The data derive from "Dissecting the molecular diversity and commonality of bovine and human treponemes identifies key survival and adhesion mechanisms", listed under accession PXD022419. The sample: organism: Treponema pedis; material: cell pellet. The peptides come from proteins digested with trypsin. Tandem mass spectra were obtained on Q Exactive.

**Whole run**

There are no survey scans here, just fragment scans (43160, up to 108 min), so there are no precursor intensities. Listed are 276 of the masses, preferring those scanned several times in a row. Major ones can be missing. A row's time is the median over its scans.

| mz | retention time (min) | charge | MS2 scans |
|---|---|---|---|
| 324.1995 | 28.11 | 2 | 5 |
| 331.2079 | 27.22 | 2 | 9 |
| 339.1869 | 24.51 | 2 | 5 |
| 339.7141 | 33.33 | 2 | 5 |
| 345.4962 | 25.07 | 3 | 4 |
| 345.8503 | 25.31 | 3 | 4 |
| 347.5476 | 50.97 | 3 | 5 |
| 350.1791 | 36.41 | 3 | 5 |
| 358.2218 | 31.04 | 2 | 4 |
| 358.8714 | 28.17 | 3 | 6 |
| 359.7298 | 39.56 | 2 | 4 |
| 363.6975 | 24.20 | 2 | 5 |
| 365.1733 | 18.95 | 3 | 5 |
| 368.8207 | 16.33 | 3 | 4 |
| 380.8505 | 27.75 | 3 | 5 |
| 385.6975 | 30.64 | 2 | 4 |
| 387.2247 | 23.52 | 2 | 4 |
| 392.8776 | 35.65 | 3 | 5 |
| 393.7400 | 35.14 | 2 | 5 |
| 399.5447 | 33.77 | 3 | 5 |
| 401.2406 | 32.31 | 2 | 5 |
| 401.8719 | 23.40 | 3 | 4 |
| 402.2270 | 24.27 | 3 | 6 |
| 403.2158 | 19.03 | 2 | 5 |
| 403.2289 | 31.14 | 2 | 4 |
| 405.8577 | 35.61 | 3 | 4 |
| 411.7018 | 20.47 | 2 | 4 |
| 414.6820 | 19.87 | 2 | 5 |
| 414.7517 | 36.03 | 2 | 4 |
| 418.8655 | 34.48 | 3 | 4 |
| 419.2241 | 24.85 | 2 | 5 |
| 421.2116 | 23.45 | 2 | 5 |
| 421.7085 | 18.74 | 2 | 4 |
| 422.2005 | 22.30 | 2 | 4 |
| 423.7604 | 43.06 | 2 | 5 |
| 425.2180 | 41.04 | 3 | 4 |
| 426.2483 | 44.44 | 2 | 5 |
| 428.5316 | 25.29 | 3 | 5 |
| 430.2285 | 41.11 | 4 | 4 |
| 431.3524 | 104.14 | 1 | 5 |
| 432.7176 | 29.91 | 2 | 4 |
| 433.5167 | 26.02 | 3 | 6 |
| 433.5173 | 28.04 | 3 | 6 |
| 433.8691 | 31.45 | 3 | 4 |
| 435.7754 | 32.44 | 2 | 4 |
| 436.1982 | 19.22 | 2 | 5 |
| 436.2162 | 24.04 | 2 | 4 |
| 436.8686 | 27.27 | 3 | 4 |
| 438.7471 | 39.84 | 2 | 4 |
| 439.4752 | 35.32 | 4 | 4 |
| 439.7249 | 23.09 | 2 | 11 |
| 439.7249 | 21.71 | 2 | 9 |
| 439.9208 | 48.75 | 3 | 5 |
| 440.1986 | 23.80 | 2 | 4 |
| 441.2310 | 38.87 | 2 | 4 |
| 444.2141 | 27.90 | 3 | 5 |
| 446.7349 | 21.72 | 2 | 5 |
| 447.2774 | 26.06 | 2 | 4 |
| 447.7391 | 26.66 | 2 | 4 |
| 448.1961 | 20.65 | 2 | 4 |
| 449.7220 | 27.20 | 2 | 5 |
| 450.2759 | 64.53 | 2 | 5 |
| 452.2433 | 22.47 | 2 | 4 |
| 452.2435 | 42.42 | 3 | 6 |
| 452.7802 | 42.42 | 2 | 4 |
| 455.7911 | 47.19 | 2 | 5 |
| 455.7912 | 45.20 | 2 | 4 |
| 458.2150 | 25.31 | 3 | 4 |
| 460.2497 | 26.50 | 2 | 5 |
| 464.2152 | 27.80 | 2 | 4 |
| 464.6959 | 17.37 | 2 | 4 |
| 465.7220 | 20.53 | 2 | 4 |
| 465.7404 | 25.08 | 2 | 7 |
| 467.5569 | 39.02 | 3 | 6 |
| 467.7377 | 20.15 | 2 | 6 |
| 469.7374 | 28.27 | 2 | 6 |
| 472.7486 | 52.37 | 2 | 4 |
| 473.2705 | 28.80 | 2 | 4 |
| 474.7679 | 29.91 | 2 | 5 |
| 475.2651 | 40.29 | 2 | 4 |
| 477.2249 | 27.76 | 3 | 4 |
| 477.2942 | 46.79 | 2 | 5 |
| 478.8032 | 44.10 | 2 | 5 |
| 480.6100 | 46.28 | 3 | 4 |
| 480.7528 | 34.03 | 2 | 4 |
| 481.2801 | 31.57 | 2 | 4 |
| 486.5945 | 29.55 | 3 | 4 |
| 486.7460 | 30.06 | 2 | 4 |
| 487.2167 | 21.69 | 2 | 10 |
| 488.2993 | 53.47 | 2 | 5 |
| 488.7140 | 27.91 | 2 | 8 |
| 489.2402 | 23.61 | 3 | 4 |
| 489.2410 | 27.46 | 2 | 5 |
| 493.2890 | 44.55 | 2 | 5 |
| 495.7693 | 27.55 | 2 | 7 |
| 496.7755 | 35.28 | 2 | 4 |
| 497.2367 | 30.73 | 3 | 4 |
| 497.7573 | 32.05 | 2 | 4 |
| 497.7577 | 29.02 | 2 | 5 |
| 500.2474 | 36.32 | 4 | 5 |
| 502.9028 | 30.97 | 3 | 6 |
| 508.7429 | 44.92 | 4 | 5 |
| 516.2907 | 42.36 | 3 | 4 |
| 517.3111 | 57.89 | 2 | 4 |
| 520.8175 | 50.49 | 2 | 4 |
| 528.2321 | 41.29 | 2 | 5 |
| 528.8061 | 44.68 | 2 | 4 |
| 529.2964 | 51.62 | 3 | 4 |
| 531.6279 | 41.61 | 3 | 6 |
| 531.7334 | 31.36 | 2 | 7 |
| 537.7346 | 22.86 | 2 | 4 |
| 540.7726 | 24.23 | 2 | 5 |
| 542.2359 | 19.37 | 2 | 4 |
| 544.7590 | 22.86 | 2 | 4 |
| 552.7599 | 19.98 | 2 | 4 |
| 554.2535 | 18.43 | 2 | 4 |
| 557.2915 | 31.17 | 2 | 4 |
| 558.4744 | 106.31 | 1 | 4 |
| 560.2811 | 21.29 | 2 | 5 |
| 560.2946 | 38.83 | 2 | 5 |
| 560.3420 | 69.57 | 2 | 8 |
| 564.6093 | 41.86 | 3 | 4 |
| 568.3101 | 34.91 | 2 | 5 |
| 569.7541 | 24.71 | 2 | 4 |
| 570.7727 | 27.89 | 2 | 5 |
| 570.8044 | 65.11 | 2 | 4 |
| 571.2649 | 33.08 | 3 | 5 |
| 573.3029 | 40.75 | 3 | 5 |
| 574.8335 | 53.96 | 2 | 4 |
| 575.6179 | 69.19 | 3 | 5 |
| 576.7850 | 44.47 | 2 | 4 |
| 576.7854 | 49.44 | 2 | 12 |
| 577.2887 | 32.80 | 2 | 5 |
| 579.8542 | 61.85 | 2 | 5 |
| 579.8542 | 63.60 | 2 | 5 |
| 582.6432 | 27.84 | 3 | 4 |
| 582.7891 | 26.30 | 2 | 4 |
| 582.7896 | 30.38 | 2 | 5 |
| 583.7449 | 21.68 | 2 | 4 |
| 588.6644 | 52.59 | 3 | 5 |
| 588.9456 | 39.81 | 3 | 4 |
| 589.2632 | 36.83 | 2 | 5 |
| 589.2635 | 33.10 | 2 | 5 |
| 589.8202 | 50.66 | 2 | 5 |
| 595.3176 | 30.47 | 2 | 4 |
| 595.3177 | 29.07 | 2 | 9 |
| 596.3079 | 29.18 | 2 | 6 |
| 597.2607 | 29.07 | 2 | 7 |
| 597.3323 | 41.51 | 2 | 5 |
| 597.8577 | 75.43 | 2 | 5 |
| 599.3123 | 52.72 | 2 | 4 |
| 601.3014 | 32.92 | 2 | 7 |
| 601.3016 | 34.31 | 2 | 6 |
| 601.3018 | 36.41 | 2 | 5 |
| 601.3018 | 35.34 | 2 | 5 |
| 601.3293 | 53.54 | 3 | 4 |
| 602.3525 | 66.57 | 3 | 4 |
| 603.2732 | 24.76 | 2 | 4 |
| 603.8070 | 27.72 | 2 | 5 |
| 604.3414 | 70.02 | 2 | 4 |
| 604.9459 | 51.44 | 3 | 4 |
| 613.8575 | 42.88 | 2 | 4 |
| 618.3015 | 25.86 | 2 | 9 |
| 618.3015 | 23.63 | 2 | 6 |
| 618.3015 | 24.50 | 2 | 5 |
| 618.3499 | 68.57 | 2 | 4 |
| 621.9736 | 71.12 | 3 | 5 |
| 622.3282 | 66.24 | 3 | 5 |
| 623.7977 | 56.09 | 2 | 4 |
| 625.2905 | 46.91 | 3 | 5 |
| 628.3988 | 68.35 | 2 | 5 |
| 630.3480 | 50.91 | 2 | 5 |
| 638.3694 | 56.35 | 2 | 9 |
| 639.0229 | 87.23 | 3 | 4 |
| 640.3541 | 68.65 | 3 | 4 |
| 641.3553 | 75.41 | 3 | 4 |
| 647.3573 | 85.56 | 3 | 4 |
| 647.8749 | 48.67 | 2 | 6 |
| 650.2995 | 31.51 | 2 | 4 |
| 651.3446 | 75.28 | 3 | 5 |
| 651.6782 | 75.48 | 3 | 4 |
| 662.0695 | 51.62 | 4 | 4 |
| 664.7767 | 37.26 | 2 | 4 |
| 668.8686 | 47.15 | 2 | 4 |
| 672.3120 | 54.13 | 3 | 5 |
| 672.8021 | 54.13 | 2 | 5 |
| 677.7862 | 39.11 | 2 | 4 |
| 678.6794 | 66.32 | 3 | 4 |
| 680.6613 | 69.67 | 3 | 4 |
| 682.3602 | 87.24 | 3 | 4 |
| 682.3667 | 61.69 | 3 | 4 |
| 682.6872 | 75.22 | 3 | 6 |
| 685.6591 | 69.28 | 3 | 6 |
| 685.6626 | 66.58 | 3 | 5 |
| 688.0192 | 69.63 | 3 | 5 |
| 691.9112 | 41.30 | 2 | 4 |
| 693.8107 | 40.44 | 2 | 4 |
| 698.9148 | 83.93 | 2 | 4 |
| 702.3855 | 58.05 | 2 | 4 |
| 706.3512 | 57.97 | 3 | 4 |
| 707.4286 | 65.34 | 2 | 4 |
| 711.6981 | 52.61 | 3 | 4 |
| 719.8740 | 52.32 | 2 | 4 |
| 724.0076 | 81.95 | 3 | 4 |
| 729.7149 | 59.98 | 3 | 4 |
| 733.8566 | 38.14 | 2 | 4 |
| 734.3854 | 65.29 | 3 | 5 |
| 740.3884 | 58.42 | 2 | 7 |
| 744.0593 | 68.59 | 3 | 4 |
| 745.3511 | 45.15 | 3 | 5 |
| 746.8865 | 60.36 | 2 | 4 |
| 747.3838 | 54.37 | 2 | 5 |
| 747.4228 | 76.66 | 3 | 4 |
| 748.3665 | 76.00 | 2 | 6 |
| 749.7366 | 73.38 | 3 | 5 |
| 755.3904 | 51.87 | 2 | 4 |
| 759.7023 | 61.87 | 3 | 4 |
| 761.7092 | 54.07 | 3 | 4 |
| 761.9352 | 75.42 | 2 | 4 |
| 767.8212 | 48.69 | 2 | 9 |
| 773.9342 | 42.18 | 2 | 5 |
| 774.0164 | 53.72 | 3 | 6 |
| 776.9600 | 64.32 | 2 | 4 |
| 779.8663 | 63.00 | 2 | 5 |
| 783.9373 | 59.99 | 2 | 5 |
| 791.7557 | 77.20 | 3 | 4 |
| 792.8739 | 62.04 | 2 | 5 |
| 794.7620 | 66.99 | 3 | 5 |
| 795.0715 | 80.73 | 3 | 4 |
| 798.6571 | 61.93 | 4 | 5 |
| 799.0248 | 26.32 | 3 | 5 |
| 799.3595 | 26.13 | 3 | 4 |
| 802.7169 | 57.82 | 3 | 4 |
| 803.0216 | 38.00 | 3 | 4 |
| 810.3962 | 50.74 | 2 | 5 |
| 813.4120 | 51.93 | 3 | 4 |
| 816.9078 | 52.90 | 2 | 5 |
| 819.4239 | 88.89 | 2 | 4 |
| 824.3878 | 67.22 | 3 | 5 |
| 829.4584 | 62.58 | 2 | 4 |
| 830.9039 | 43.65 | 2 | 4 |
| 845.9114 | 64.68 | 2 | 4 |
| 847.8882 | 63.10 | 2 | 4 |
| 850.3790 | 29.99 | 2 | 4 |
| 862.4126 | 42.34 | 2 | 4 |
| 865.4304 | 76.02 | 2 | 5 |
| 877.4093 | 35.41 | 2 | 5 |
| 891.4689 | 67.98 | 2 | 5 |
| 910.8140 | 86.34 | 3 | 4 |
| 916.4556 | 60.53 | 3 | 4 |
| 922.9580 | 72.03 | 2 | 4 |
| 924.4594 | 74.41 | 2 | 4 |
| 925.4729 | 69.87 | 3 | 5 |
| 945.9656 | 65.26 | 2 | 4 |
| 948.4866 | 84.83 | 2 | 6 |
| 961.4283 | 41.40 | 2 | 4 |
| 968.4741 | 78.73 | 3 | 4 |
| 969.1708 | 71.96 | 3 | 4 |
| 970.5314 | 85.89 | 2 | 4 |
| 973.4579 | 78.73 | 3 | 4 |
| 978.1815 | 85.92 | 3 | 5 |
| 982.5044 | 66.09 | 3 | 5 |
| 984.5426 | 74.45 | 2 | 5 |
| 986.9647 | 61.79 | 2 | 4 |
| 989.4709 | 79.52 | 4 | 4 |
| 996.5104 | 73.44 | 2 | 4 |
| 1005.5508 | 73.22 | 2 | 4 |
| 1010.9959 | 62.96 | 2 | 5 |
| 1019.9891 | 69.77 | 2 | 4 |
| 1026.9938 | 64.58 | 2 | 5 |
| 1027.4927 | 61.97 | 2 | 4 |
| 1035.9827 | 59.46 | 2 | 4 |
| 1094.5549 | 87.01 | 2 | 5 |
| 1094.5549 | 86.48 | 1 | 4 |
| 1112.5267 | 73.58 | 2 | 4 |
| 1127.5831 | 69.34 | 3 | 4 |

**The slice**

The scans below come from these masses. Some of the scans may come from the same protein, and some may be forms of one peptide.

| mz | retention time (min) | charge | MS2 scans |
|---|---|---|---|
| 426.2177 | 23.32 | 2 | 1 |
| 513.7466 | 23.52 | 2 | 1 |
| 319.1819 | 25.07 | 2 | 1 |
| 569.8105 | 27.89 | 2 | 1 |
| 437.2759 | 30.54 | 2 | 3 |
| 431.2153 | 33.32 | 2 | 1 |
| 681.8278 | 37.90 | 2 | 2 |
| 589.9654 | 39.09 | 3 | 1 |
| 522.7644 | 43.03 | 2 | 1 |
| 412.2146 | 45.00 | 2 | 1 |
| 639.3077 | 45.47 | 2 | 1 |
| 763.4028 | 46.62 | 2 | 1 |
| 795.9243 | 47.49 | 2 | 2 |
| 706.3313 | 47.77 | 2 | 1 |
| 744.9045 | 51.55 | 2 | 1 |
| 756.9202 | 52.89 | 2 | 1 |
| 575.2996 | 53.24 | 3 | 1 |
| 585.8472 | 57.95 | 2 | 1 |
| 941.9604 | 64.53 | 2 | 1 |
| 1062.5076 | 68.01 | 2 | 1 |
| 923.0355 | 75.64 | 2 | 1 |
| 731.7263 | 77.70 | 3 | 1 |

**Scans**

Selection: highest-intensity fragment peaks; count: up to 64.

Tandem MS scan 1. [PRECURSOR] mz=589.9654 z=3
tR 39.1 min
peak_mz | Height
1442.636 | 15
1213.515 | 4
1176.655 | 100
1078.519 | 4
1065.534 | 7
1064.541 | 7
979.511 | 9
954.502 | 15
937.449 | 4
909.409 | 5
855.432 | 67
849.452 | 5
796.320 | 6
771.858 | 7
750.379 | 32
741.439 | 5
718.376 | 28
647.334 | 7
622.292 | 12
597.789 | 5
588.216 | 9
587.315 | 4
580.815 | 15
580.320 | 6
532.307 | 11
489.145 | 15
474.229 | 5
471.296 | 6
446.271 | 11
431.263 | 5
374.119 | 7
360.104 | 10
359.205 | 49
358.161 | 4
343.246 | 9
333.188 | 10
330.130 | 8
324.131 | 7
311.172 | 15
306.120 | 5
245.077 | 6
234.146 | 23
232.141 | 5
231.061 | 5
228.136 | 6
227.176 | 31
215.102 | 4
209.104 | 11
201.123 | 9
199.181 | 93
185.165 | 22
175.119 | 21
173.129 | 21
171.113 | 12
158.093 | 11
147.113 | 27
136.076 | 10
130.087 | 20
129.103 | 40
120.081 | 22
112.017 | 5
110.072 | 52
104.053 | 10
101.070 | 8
Rank 1: ILVDDEEVHADLNASK (prob. 0.99)
Protein: Sodium/glutamate symporter (TPE_0473, S6A800, Treponema pedis)
Interpreted peaks: 199.181 is a2 | 855.432 is y8 | 110.072 is imm(H) | 129.103 is y1-H2O | 227.176 is b2 | 718.376 is y7 | 147.113 is y1 | 234.146 is y2 | 130.087 is y1-NH3 | 1442.636 is y13 | 489.145 is int DDEE | 954.502 is y9 | 532.307 is y5 | 360.104 is int DDE | 330.130 is int VDD | 1065.534 is y10-H2O | 647.334 is y6 | 374.119 is int DEE | 324.131 is int HAD | 597.789 is y11-H2O++ | 358.161 is int EEV

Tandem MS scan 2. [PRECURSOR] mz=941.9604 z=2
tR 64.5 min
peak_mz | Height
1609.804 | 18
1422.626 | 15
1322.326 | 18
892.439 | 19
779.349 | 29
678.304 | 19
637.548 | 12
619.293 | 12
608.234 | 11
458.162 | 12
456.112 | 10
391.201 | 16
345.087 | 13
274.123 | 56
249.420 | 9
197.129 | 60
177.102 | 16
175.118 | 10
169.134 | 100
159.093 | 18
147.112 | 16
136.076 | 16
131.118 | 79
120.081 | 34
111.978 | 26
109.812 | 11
Rank 1: LC(+57.02)PVMSGFVITEESWK (prob. 0.90)
Protein: Dicarboxylate transporter periplasmic dicarboxylate-binding protein (TPE_0280, S6A2L2, Treponema pedis)
Interpreted peaks: 274.123 is b2 | 120.081 is imm(F) | 779.349 is y6 | 892.439 is y7 | 678.304 is y5 | 1609.804 is y14 | 159.093 is imm(W) | 147.112 is y1 | 619.293 is int PVMSGF

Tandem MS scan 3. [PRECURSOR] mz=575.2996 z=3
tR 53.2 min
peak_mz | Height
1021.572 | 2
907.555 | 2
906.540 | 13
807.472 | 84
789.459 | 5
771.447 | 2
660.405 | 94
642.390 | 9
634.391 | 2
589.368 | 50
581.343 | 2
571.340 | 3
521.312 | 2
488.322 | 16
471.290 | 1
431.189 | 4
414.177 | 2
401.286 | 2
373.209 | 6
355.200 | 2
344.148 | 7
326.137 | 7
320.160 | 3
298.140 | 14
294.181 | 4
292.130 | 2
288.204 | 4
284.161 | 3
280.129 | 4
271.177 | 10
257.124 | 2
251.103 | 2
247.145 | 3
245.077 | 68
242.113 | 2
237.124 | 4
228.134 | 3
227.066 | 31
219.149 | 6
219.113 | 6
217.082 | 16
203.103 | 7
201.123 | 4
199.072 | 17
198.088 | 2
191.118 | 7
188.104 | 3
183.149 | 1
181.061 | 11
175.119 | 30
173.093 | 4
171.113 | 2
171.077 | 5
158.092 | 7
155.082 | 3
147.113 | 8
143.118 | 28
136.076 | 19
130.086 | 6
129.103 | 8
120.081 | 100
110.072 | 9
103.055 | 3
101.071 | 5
Rank 1: GLNTYQFEHINLFK (prob. 0.90)
Protein: Aminoglycoside phosphotransferase domain-containing protein (TPE_0528, S6A811, Treponema pedis)
Interpreted peaks: 120.081 is imm(F) | 143.118 is a2 | 136.076 is imm(Y) | 110.072 is imm(H) | 129.103 is y1-H2O | 147.113 is y1 | 130.086 is y1-NH3 | 101.071 is imm(Q) | 294.181 is y2 | 171.113 is b2 | 521.312 is y4 | 771.447 is y6 | 414.177 is int FEH | 634.391 is y5

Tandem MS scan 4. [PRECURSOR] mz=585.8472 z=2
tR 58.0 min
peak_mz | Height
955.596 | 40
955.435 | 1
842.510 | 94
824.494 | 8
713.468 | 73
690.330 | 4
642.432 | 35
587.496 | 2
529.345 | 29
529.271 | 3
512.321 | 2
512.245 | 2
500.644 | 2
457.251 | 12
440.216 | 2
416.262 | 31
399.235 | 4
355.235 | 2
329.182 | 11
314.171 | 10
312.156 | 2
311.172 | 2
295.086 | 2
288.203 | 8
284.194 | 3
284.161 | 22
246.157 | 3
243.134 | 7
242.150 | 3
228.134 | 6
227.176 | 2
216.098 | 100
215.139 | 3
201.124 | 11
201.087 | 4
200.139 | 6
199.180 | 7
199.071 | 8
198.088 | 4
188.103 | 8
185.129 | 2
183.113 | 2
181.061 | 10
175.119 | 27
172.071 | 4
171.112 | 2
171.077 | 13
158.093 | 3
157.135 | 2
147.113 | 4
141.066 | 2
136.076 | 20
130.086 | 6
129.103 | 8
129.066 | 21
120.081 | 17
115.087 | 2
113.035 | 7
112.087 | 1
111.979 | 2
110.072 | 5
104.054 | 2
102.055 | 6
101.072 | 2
Rank 1: TNIEALIGLAR (prob. 0.99)
Protein: Lipoprotein (TPE_0546, S5ZKE5, Treponema pedis)
Interpreted peaks: 216.098 is b2 | 842.510 is y8 | 713.468 is y7 | 955.596 is y9 | 642.432 is y6 | 416.262 is y4 | 529.345 is y5 | 175.119 is y1 | 329.182 is b3 | 314.171 is int IEA | 188.103 is a2 | 199.071 is b2-NH3 | 824.494 is y8-H2O | 243.134 is int IE | 199.180 is int LI-CO | 200.139 is int NI-CO | 102.055 is imm(E) | 228.134 is int NI | 399.235 is y4-NH3 | 198.088 is b2-H2O | 201.087 is int EA | 246.157 is y2 | 158.093 is y1-NH3 | 242.150 is int GLA | 215.139 is int IE-CO | 227.176 is int LI | 512.321 is y5-NH3 | 312.156 is b3-NH3 | 171.112 is int IG | 311.172 is b3-H2O | 440.216 is b4-H2O | 157.135 is int AL-CO | 355.235 is int ALIG | 185.129 is int AL | 112.087 is imm(R-NH3)

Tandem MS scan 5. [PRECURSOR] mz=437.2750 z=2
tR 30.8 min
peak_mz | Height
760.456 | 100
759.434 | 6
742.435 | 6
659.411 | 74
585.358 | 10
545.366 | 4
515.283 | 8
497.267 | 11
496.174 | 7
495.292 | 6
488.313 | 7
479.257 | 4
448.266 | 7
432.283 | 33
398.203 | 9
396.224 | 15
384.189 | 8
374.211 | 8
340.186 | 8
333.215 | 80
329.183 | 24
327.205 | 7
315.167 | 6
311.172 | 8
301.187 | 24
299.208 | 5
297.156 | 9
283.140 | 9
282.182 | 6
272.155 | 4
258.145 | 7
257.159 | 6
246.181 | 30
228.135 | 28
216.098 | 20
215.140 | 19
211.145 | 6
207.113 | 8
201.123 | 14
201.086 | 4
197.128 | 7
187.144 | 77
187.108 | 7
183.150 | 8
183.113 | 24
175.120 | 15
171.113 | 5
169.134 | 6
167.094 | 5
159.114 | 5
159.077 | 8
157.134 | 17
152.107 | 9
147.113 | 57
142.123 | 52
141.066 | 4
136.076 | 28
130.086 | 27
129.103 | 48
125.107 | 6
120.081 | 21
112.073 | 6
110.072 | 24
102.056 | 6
Rank 1: ITGGLVSVK (prob. 0.99)
Protein: Dicarboxylate transporter periplasmic dicarboxylate-binding protein (TPE_0280, S6A2L2, Treponema pedis)
Interpreted peaks: 760.456 is y8 | 333.215 is y3 | 187.144 is a2 | 659.411 is y7 | 147.113 is y1 | 129.103 is y1-H2O | 432.283 is y4 | 246.181 is y2 | 228.135 is int GGL | 130.086 is y1-NH3 | 301.187 is a4 | 329.183 is b4 | 216.098 is int TGG | 215.140 is b2 | 585.358 is y6-NH3 | 311.172 is b4-H2O | 159.077 is int TG | 187.108 is int VS | 327.205 is int GGLV | 197.128 is b2-H2O | 171.113 is int GL | 159.114 is int VS-CO | 545.366 is y5 | 141.066 is int TG-H2O

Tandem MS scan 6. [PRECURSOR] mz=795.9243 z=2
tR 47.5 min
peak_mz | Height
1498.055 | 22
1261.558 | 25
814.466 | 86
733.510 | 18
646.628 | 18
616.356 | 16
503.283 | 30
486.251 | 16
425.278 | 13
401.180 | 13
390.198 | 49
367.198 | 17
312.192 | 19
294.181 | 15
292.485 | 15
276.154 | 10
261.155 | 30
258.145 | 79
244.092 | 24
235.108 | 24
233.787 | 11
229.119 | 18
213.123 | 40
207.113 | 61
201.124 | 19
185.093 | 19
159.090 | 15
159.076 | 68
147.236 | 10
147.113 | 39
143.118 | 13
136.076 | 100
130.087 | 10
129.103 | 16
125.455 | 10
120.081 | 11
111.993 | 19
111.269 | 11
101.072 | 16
Rank 1: SAVLDQYPTIINEK (prob. 0.99)
Protein: HD domain-containing protein (TPE_1830, S6A8R8, Treponema pedis)
Interpreted peaks: 136.076 is imm(Y) | 814.466 is y7 | 258.145 is b3 | 159.076 is b2 | 390.198 is y3 | 147.113 is y1 | 503.283 is y4 | 244.092 is int DQ | 201.124 is int LD-CO | 312.192 is int PTI | 229.119 is int LD | 129.103 is y1-H2O | 101.072 is imm(Q) | 486.251 is b5 | 294.181 is int PTI-H2O | 425.278 is int PTII | 276.154 is y2 | 130.087 is y1-NH3

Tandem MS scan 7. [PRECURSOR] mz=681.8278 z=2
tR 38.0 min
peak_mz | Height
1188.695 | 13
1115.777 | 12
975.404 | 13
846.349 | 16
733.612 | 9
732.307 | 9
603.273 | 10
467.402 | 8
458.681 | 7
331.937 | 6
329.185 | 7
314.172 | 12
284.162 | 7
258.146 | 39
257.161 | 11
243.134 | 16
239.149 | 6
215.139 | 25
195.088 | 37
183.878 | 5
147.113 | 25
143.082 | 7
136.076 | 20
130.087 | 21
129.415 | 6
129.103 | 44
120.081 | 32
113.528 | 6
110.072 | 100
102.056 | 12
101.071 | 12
Rank 1: HGNFFENEIQK (prob. 0.99)
Protein: Dicarboxylate transporter periplasmic dicarboxylate-binding protein (TPE_0280, S6A2L2, Treponema pedis)
Interpreted peaks: 110.072 is imm(H) | 129.103 is y1-H2O | 258.146 is y2-NH3 | 195.088 is b2 | 120.081 is imm(F) | 147.113 is y1 | 215.139 is int EI-CO | 130.087 is y1-NH3 | 846.349 is b7 | 243.134 is int EI | 975.404 is b8 | 102.056 is imm(E) | 101.071 is imm(Q) | 257.161 is y2-H2O | 603.273 is b5 | 732.307 is b6

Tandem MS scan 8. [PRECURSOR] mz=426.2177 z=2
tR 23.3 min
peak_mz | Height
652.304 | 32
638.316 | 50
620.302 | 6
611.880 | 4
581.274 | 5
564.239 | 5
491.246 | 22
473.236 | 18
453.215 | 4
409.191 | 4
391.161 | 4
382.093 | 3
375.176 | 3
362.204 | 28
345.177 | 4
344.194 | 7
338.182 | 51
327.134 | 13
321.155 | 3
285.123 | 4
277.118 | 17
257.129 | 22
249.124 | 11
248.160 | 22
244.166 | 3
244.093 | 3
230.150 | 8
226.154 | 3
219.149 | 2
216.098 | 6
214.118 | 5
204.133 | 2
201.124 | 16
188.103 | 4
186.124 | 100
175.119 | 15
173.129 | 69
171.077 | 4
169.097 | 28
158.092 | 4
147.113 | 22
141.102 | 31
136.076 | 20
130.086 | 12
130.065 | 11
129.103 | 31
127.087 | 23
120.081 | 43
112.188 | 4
Rank 1: NVFENTK (prob. 0.99)
Protein: Sodium/glutamate symporter (TPE_0473, S6A800, Treponema pedis)
Interpreted peaks: 186.124 is a2 | 638.316 is y5 | 120.081 is imm(F) | 129.103 is y1-H2O | 362.204 is y3 | 147.113 is y1 | 248.160 is y2 | 491.246 is y4 | 473.236 is y4-H2O | 277.118 is int FE | 130.086 is y1-NH3 | 249.124 is int FE-CO | 230.150 is y2-H2O | 344.194 is y3-H2O | 216.098 is int NT | 620.302 is y5-H2O | 214.118 is b2 | 345.177 is y3-NH3 | 188.103 is int NT-CO | 391.161 is int FEN | 244.093 is int EN

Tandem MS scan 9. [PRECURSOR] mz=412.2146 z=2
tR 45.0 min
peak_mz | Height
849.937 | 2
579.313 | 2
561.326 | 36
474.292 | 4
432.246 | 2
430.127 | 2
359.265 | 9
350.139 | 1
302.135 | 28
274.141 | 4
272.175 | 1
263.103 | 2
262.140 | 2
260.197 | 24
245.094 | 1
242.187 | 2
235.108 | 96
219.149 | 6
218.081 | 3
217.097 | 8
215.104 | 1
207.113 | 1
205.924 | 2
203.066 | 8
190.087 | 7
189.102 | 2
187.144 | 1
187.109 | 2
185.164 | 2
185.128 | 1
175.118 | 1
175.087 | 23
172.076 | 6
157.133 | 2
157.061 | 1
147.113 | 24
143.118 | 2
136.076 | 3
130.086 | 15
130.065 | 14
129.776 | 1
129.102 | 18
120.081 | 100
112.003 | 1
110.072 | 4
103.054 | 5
Rank 1: DFSDVLK (prob. 0.98)
Protein: Dicarboxylate transporter periplasmic dicarboxylate-binding protein (TPE_0280, S6A2L2, Treponema pedis)
Interpreted peaks: 120.081 is imm(F) | 235.108 is a2 | 561.326 is y5 | 302.135 is int SDV | 147.113 is y1 | 260.197 is y2 | 129.102 is y1-H2O | 130.086 is y1-NH3 | 359.265 is y3 | 203.066 is int SD | 474.292 is y4 | 187.109 is int DV-CO | 242.187 is y2-H2O | 263.103 is b2 | 350.139 is b3 | 245.094 is b2-H2O | 215.104 is int DV

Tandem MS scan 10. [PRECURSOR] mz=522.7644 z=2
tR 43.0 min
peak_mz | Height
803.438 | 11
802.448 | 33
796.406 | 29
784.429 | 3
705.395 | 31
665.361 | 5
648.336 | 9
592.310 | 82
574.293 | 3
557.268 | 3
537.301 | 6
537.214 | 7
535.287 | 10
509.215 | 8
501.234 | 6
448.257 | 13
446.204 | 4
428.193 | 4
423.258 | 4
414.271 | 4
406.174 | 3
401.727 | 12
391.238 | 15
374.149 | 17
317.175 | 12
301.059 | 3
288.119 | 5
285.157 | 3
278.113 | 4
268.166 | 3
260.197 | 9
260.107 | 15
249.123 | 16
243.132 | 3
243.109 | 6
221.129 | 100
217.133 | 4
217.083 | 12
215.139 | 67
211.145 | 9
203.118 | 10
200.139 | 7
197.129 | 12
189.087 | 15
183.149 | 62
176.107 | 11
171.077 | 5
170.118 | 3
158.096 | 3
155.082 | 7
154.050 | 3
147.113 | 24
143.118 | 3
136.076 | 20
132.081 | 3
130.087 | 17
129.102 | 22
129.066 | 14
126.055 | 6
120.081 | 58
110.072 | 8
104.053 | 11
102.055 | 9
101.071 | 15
Rank 1: TFMQNYLK (prob. 0.99)
Protein: Lipoprotein (TPE_0546, S5ZKE5, Treponema pedis)
Interpreted peaks: 221.129 is a2 | 120.081 is imm(F) | 796.406 is y6 | 147.113 is y1 | 129.102 is y1-H2O | 136.076 is imm(Y) | 374.149 is int MQN | 130.087 is y1-NH3 | 249.123 is b2 | 101.071 is imm(Q) | 104.053 is imm(M) | 260.197 is y2 | 648.336 is y5-NH3 | 537.214 is int MQNY | 537.301 is y4 | 665.361 is y5 | 423.258 is y3 | 406.174 is int QNY

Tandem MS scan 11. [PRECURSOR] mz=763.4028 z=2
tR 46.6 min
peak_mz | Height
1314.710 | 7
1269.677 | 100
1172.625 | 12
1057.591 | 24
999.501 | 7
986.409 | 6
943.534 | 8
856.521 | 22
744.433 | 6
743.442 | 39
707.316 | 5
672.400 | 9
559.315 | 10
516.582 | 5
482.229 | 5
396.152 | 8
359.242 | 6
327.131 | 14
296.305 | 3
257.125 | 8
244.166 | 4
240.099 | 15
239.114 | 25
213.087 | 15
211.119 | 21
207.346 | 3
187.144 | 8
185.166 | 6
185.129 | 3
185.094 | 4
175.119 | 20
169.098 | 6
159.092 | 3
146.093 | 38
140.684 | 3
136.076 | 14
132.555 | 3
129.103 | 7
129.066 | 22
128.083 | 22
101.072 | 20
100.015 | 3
Rank 1: QQPDNSIALAELAR (prob. 0.99)
Protein: Lipoprotein (TPE_0546, S5ZKE5, Treponema pedis)
Interpreted peaks: 1269.677 is y12 | 743.442 is y7 | 239.114 is b2-H2O | 1057.591 is y10 | 856.521 is y8 | 101.072 is a1 | 175.119 is y1 | 213.087 is int PD | 240.099 is b2-NH3 | 327.131 is int PDN | 1172.625 is y11 | 559.315 is y5 | 672.400 is y6 | 257.125 is b2 | 359.242 is y3 | 185.129 is int IA

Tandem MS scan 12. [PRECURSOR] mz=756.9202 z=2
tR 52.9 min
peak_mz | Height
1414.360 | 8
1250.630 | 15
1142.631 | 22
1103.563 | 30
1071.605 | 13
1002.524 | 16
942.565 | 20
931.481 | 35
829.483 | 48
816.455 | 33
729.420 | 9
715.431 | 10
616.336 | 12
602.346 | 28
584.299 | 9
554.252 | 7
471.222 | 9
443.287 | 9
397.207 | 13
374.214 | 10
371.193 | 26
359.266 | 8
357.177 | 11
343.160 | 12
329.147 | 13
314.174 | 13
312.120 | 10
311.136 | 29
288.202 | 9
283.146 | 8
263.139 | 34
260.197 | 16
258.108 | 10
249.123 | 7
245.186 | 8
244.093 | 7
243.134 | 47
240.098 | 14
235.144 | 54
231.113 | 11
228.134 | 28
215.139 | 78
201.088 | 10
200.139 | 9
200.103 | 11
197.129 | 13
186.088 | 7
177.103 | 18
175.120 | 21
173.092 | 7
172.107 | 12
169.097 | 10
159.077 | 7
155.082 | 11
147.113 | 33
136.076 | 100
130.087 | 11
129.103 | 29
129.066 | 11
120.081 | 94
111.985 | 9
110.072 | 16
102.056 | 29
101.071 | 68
Rank 1: LEQAELNLNEVLK (prob. 0.99)
Protein: Lipoprotein (TPE_0546, S5ZKE5, Treponema pedis)
Interpreted peaks: 215.139 is a2 | 101.071 is imm(Q) | 829.483 is y7 | 243.134 is b2 | 147.113 is y1 | 311.136 is int EQA-H2O | 129.103 is y1-H2O | 102.056 is imm(E) | 602.346 is y5 | 371.193 is b3 | 1142.631 is y10 | 942.565 is y8 | 260.197 is y2 | 1071.605 is y9 | 314.174 is int AEL | 329.147 is int EQA | 343.160 is int NEV | 357.177 is int ELN | 130.087 is y1-NH3 | 715.431 is y6 | 471.222 is int NLNE | 359.266 is y3 | 554.252 is b5-NH3
Looks chimeric with: VYFTADSLIEAQR/2 at m/z 756.89, with 175.120 is y1 | 263.139 is b2 | 374.214 is y3 | 816.455 is y7 | 931.481 is y8 | 1002.524 is y9 | 1103.563 is y10 | 1250.630 is y11

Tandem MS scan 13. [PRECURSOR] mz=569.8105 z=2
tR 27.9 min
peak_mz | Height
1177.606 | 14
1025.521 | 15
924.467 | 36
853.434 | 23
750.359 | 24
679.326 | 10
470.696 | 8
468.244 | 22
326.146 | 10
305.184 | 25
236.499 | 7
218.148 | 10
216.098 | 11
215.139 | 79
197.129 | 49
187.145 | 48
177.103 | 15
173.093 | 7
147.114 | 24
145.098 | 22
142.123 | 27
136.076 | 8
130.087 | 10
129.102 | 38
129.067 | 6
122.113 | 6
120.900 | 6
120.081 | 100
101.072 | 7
Rank 1: ITAGSQIYSAK (prob. 0.99)
Protein: Aminoglycoside phosphotransferase domain-containing protein (TPE_0528, S6A811, Treponema pedis)
Interpreted peaks: 215.139 is b2 | 197.129 is b2-H2O | 187.145 is a2 | 129.102 is y1-H2O | 924.467 is y9 | 305.184 is y3 | 147.114 is y1 | 853.434 is y8 | 468.244 is y4 | 145.098 is int TA-CO | 1025.521 is y10 | 216.098 is int SQ | 130.087 is y1-NH3 | 218.148 is y2 | 136.076 is imm(Y) | 101.072 is imm(Q) | 173.093 is int TA | 129.067 is int AG

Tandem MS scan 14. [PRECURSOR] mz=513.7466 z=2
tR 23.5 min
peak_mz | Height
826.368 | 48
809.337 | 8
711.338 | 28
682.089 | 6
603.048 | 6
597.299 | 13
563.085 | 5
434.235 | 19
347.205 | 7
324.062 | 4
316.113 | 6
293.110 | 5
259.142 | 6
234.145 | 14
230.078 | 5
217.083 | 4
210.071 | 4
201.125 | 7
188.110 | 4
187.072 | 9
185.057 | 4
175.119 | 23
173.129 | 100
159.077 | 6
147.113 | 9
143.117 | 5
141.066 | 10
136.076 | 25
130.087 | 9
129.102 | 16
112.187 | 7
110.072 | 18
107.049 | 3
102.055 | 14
Rank 1: SLDNYSATR (prob. 0.99)
Protein: HD domain-containing protein (TPE_1830, S6A8R8, Treponema pedis)
Interpreted peaks: 173.129 is a2 | 826.368 is y7 | 711.338 is y6 | 136.076 is imm(Y) | 175.119 is y1 | 434.235 is y4 | 597.299 is y5 | 141.066 is int SA-H2O | 809.337 is y7-NH3 | 347.205 is y3 | 201.125 is b2 | 259.142 is y2-NH3 | 159.077 is int SA | 230.078 is int DN

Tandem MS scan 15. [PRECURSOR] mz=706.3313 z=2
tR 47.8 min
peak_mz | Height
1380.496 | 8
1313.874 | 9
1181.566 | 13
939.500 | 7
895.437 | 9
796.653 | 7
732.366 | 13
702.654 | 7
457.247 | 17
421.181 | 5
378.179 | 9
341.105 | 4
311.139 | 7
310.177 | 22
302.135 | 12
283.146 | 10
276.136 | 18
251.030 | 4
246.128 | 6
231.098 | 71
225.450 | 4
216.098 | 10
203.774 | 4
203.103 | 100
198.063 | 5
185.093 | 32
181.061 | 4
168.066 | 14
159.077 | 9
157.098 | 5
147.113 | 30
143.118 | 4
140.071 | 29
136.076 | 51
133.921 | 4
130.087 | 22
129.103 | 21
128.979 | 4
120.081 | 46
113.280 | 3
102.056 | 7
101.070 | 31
Rank 1: TEASQYFQFYK (prob. 0.99)
Protein: Aminoglycoside phosphotransferase domain-containing protein (TPE_0528, S6A811, Treponema pedis)
Interpreted peaks: 203.103 is a2 | 231.098 is b2 | 136.076 is imm(Y) | 120.081 is imm(F) | 101.070 is imm(Q) | 147.113 is y1 | 130.087 is y1-NH3 | 310.177 is y2 | 129.103 is y1-H2O | 276.136 is int FQ | 457.247 is y3 | 732.366 is y5 | 1181.566 is y9 | 302.135 is b3 | 216.098 is int SQ | 283.146 is int YF-CO | 895.437 is y6 | 159.077 is int AS | 102.056 is imm(E) | 311.139 is int YF

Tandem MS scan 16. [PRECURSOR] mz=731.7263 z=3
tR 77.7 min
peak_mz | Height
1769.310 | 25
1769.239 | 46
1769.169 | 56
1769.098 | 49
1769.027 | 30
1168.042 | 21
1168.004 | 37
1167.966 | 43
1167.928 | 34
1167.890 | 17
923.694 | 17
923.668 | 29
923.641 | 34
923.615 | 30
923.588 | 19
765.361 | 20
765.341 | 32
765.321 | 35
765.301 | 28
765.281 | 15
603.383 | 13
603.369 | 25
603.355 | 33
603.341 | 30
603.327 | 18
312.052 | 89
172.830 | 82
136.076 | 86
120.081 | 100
Rank 1: not identified

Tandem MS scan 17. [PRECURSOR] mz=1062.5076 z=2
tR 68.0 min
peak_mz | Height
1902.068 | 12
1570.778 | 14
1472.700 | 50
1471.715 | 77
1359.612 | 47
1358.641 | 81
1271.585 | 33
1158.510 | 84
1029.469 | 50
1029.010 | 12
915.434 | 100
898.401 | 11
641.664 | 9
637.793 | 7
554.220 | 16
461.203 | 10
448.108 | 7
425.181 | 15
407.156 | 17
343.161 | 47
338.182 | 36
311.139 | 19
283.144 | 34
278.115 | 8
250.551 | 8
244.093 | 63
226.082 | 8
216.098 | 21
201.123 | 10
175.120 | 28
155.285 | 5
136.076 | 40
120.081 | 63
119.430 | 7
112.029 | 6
Rank 1: FYNEVLSIENPGFFEYR (prob. 0.99)
Protein: Lipoprotein (TPE_0546, S5ZKE5, Treponema pedis)
Interpreted peaks: 915.434 is y7 | 1158.510 is y9 | 1358.641 is y11 | 1471.715 is y12 | 120.081 is imm(F) | 244.093 is int NE | 1029.469 is y8 | 343.161 is int NEV | 136.076 is imm(Y) | 338.182 is y2 | 283.144 is a2 | 1271.585 is y10 | 175.120 is y1 | 216.098 is int NE-CO | 311.139 is b2 | 407.156 is int YNE | 554.220 is b4 | 425.181 is b3 | 1570.778 is y13 | 898.401 is y7-NH3 | 201.123 is int LS | 278.115 is int YN | 226.082 is int NE-H2O

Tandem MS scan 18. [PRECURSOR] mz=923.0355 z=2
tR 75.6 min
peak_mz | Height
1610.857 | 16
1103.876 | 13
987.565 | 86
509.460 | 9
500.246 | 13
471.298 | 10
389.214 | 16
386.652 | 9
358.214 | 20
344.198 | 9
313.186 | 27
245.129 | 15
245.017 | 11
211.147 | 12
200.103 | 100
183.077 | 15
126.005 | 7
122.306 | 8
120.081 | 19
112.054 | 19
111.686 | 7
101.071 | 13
Rank 1: AQIFTLAIPFLIQNQK (prob. 0.90)
Protein: Dicarboxylate transporter periplasmic dicarboxylate-binding protein (TPE_0280, S6A2L2, Treponema pedis)
Interpreted peaks: 200.103 is b2 | 987.565 is y8 | 313.186 is b3 | 358.214 is int IPF | 120.081 is imm(F) | 389.214 is y3 | 245.129 is int PF | 183.077 is b2-NH3 | 101.071 is imm(Q) | 500.246 is y4-NH3 | 471.298 is int IPFL

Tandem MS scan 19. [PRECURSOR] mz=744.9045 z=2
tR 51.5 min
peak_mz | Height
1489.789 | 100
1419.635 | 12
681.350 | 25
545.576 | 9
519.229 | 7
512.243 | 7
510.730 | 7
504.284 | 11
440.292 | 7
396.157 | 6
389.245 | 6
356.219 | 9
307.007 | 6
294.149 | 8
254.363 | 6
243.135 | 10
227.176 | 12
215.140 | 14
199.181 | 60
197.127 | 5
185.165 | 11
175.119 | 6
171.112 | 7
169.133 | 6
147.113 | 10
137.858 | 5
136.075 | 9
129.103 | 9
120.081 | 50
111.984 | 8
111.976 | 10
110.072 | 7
Rank 1: LIELSDLNSPIM(+15.99)K (prob. 0.85)
Protein: HD domain-containing protein (TPE_1830, S6A8R8, Treponema pedis)
Interpreted peaks: 199.181 is a2 | 227.176 is b2 | 504.284 is y4 | 147.113 is y1 | 356.219 is b3 | 129.103 is y1-H2O | 294.149 is y2

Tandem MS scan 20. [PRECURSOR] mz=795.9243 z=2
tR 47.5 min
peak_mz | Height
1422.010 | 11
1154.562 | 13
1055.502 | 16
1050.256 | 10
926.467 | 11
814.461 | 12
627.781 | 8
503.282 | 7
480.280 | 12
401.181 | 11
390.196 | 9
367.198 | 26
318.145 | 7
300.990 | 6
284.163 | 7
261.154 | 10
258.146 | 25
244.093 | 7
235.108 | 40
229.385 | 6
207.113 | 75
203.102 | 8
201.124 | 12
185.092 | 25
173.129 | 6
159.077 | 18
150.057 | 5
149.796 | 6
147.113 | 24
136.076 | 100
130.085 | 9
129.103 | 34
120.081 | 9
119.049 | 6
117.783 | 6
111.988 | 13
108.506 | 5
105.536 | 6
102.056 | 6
Same precursor as scan 6 and at about the same time. The peaks in common include scan 6's b2, b3, y1, y3, y4 and y7.
Rank 1: SAVLDQYPTIINEK (prob. 0.90)
Protein: HD domain-containing protein (TPE_1830, S6A8R8, Treponema pedis)
Interpreted peaks: 136.076 is imm(Y) | 129.103 is y1-H2O | 258.146 is b3 | 147.113 is y1 | 159.077 is b2 | 814.461 is y7 | 130.085 is y1-NH3 | 390.196 is y3 | 503.282 is y4 | 102.056 is imm(E)

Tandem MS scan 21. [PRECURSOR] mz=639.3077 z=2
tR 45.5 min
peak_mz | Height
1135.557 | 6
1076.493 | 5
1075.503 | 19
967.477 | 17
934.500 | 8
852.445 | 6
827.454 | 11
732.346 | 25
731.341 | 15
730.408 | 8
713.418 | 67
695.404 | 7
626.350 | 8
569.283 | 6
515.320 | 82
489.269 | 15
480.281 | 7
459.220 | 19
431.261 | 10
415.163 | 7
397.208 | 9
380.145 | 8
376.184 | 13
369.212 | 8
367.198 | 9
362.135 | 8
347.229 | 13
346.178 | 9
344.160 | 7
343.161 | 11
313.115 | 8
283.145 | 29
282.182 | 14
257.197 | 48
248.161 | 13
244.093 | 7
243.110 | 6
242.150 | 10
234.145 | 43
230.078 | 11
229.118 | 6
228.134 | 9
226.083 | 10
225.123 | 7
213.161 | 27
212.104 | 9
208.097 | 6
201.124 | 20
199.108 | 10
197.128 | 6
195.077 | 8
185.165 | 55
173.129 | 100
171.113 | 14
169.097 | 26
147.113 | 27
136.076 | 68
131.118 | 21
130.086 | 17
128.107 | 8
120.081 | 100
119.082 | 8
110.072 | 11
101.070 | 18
Rank 1: FYDTYVLGGDK (prob. 0.99)
Protein: Dicarboxylate transporter periplasmic dicarboxylate-binding protein (TPE_0280, S6A2L2, Treponema pedis)
Interpreted peaks: 120.081 is imm(F) | 136.076 is imm(Y) | 283.145 is a2 | 147.113 is y1 | 967.477 is y9 | 130.086 is y1-NH3 | 489.269 is y5 | 376.184 is y4 | 343.161 is int LGGD | 230.078 is int GGD | 228.134 is int LGG | 367.198 is y7-H2O++ | 362.135 is int YDT-H2O | 380.145 is int YDT | 852.445 is y8

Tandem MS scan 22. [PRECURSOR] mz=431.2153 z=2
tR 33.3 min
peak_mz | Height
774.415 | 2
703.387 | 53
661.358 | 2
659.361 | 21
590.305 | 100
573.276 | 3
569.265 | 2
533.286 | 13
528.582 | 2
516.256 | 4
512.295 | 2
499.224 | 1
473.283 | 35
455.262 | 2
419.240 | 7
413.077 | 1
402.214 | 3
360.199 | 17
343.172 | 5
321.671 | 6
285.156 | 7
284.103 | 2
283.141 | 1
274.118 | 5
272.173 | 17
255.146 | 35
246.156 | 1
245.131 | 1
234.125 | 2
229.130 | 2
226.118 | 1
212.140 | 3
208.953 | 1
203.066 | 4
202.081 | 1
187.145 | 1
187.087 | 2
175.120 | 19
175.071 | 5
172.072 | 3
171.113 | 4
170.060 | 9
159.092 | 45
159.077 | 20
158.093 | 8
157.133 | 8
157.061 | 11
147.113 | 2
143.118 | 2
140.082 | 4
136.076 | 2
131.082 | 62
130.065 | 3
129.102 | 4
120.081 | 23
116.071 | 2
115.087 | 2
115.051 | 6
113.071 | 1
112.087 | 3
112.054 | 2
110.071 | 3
Rank 1: SDWLNAR (prob. 0.99)
Protein: Lipoprotein (TPE_0546, S5ZKE5, Treponema pedis)
Interpreted peaks: 159.092 is imm(W) | 473.283 is y4 | 659.361 is y5 | 175.120 is y1 | 360.199 is y3 | 158.093 is y1-NH3 | 321.671 is y5-NH3++ | 175.071 is a2 | 343.172 is y3-NH3 | 203.066 is b2 | 112.087 is imm(R-NH3) | 229.130 is y2-NH3 | 246.156 is y2
Looks chimeric with: SALGNFPR/2 at m/z 431.23, with 159.077 is b2 | 272.173 is y2 | 419.240 is y3 | 533.286 is y4 | 590.305 is y5 | 703.387 is y6

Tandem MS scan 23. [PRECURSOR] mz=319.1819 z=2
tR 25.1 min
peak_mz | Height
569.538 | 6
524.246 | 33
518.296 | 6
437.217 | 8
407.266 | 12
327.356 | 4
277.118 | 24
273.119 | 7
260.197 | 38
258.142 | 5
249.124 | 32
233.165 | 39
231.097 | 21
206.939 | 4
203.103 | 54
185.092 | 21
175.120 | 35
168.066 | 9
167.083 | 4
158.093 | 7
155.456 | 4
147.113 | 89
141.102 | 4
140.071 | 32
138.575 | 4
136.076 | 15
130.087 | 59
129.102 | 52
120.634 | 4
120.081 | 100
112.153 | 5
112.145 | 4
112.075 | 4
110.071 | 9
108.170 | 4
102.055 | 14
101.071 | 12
Rank 1: not identified

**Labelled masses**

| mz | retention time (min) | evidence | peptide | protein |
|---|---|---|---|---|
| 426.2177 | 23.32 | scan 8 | NVFENTK | Sodium/glutamate symporter (S6A800) |
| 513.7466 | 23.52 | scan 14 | SLDNYSATR | HD domain-containing protein (S6A8R8) |
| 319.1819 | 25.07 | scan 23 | not assigned | - |
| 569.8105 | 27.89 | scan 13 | ITAGSQIYSAK | Aminoglycoside phosphotransferase domain-containing protein (S6A811) |
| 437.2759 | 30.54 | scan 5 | ITGGLVSVK | Dicarboxylate transporter periplasmic dicarboxylate-binding protein (S6A2L2) |
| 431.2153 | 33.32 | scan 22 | SDWLNAR | Lipoprotein (S5ZKE5) |
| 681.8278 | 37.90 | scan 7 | HGNFFENEIQK | Dicarboxylate transporter periplasmic dicarboxylate-binding protein (S6A2L2) |
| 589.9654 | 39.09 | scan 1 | ILVDDEEVHADLNASK | Sodium/glutamate symporter (S6A800) |
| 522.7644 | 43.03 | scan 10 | TFMQNYLK | Lipoprotein (S5ZKE5) |
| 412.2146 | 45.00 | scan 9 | DFSDVLK | Dicarboxylate transporter periplasmic dicarboxylate-binding protein (S6A2L2) |
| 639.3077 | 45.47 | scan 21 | FYDTYVLGGDK | Dicarboxylate transporter periplasmic dicarboxylate-binding protein (S6A2L2) |
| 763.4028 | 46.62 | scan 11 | QQPDNSIALAELAR | Lipoprotein (S5ZKE5) |
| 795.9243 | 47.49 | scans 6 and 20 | SAVLDQYPTIINEK | HD domain-containing protein (S6A8R8) |
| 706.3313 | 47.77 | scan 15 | TEASQYFQFYK | Aminoglycoside phosphotransferase domain-containing protein (S6A811) |
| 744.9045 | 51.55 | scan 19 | LIELSDLNSPIM(+15.99)K | HD domain-containing protein (S6A8R8) |
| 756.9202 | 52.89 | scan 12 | LEQAELNLNEVLK | Lipoprotein (S5ZKE5) |
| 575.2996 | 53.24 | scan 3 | GLNTYQFEHINLFK | Aminoglycoside phosphotransferase domain-containing protein (S6A811) |
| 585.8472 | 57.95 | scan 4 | TNIEALIGLAR | Lipoprotein (S5ZKE5) |
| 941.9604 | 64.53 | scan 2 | LC(+57.02)PVMSGFVITEESWK | Dicarboxylate transporter periplasmic dicarboxylate-binding protein (S6A2L2) |
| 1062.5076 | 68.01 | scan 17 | FYNEVLSIENPGFFEYR | Lipoprotein (S5ZKE5) |
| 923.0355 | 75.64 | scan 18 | AQIFTLAIPFLIQNQK | Dicarboxylate transporter periplasmic dicarboxylate-binding protein (S6A2L2) |
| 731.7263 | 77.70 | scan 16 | not assigned | - |

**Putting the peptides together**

- Scans 1 and 8: 2 peptides of Sodium/glutamate symporter (TPE_0473, S6A800, Treponema pedis). These scans cover residues 192-207 and 251-257 of its 388 residues.
- Scans 2, 5, 7, 9, 18 and 21: 6 peptides of Dicarboxylate transporter periplasmic dicarboxylate-binding protein (TPE_0280, S6A2L2, Treponema pedis). These scans cover residues 52-71, 105-120, 129-139, 180-186 and 237-252 of its 342 residues.
- Scans 3, 13 and 15: 3 peptides of Aminoglycoside phosphotransferase domain-containing protein (TPE_0528, S6A811, Treponema pedis). These scans cover residues 34-44, 142-152 and 203-216 of its 298 residues.
- Scans 4, 10, 11, 12, 17 and 22: 6 peptides of Lipoprotein (TPE_0546, S5ZKE5, Treponema pedis). These scans cover residues 176-186, 194-220, 328-334, 369-376 and 438-454 of its 462 residues.
- Scans 6, 14, 19 and 20: 3 peptides of HD domain-containing protein (TPE_1830, S6A8R8, Treponema pedis). These scans cover residues 135-148, 507-519 and 672-680 of its 766 residues.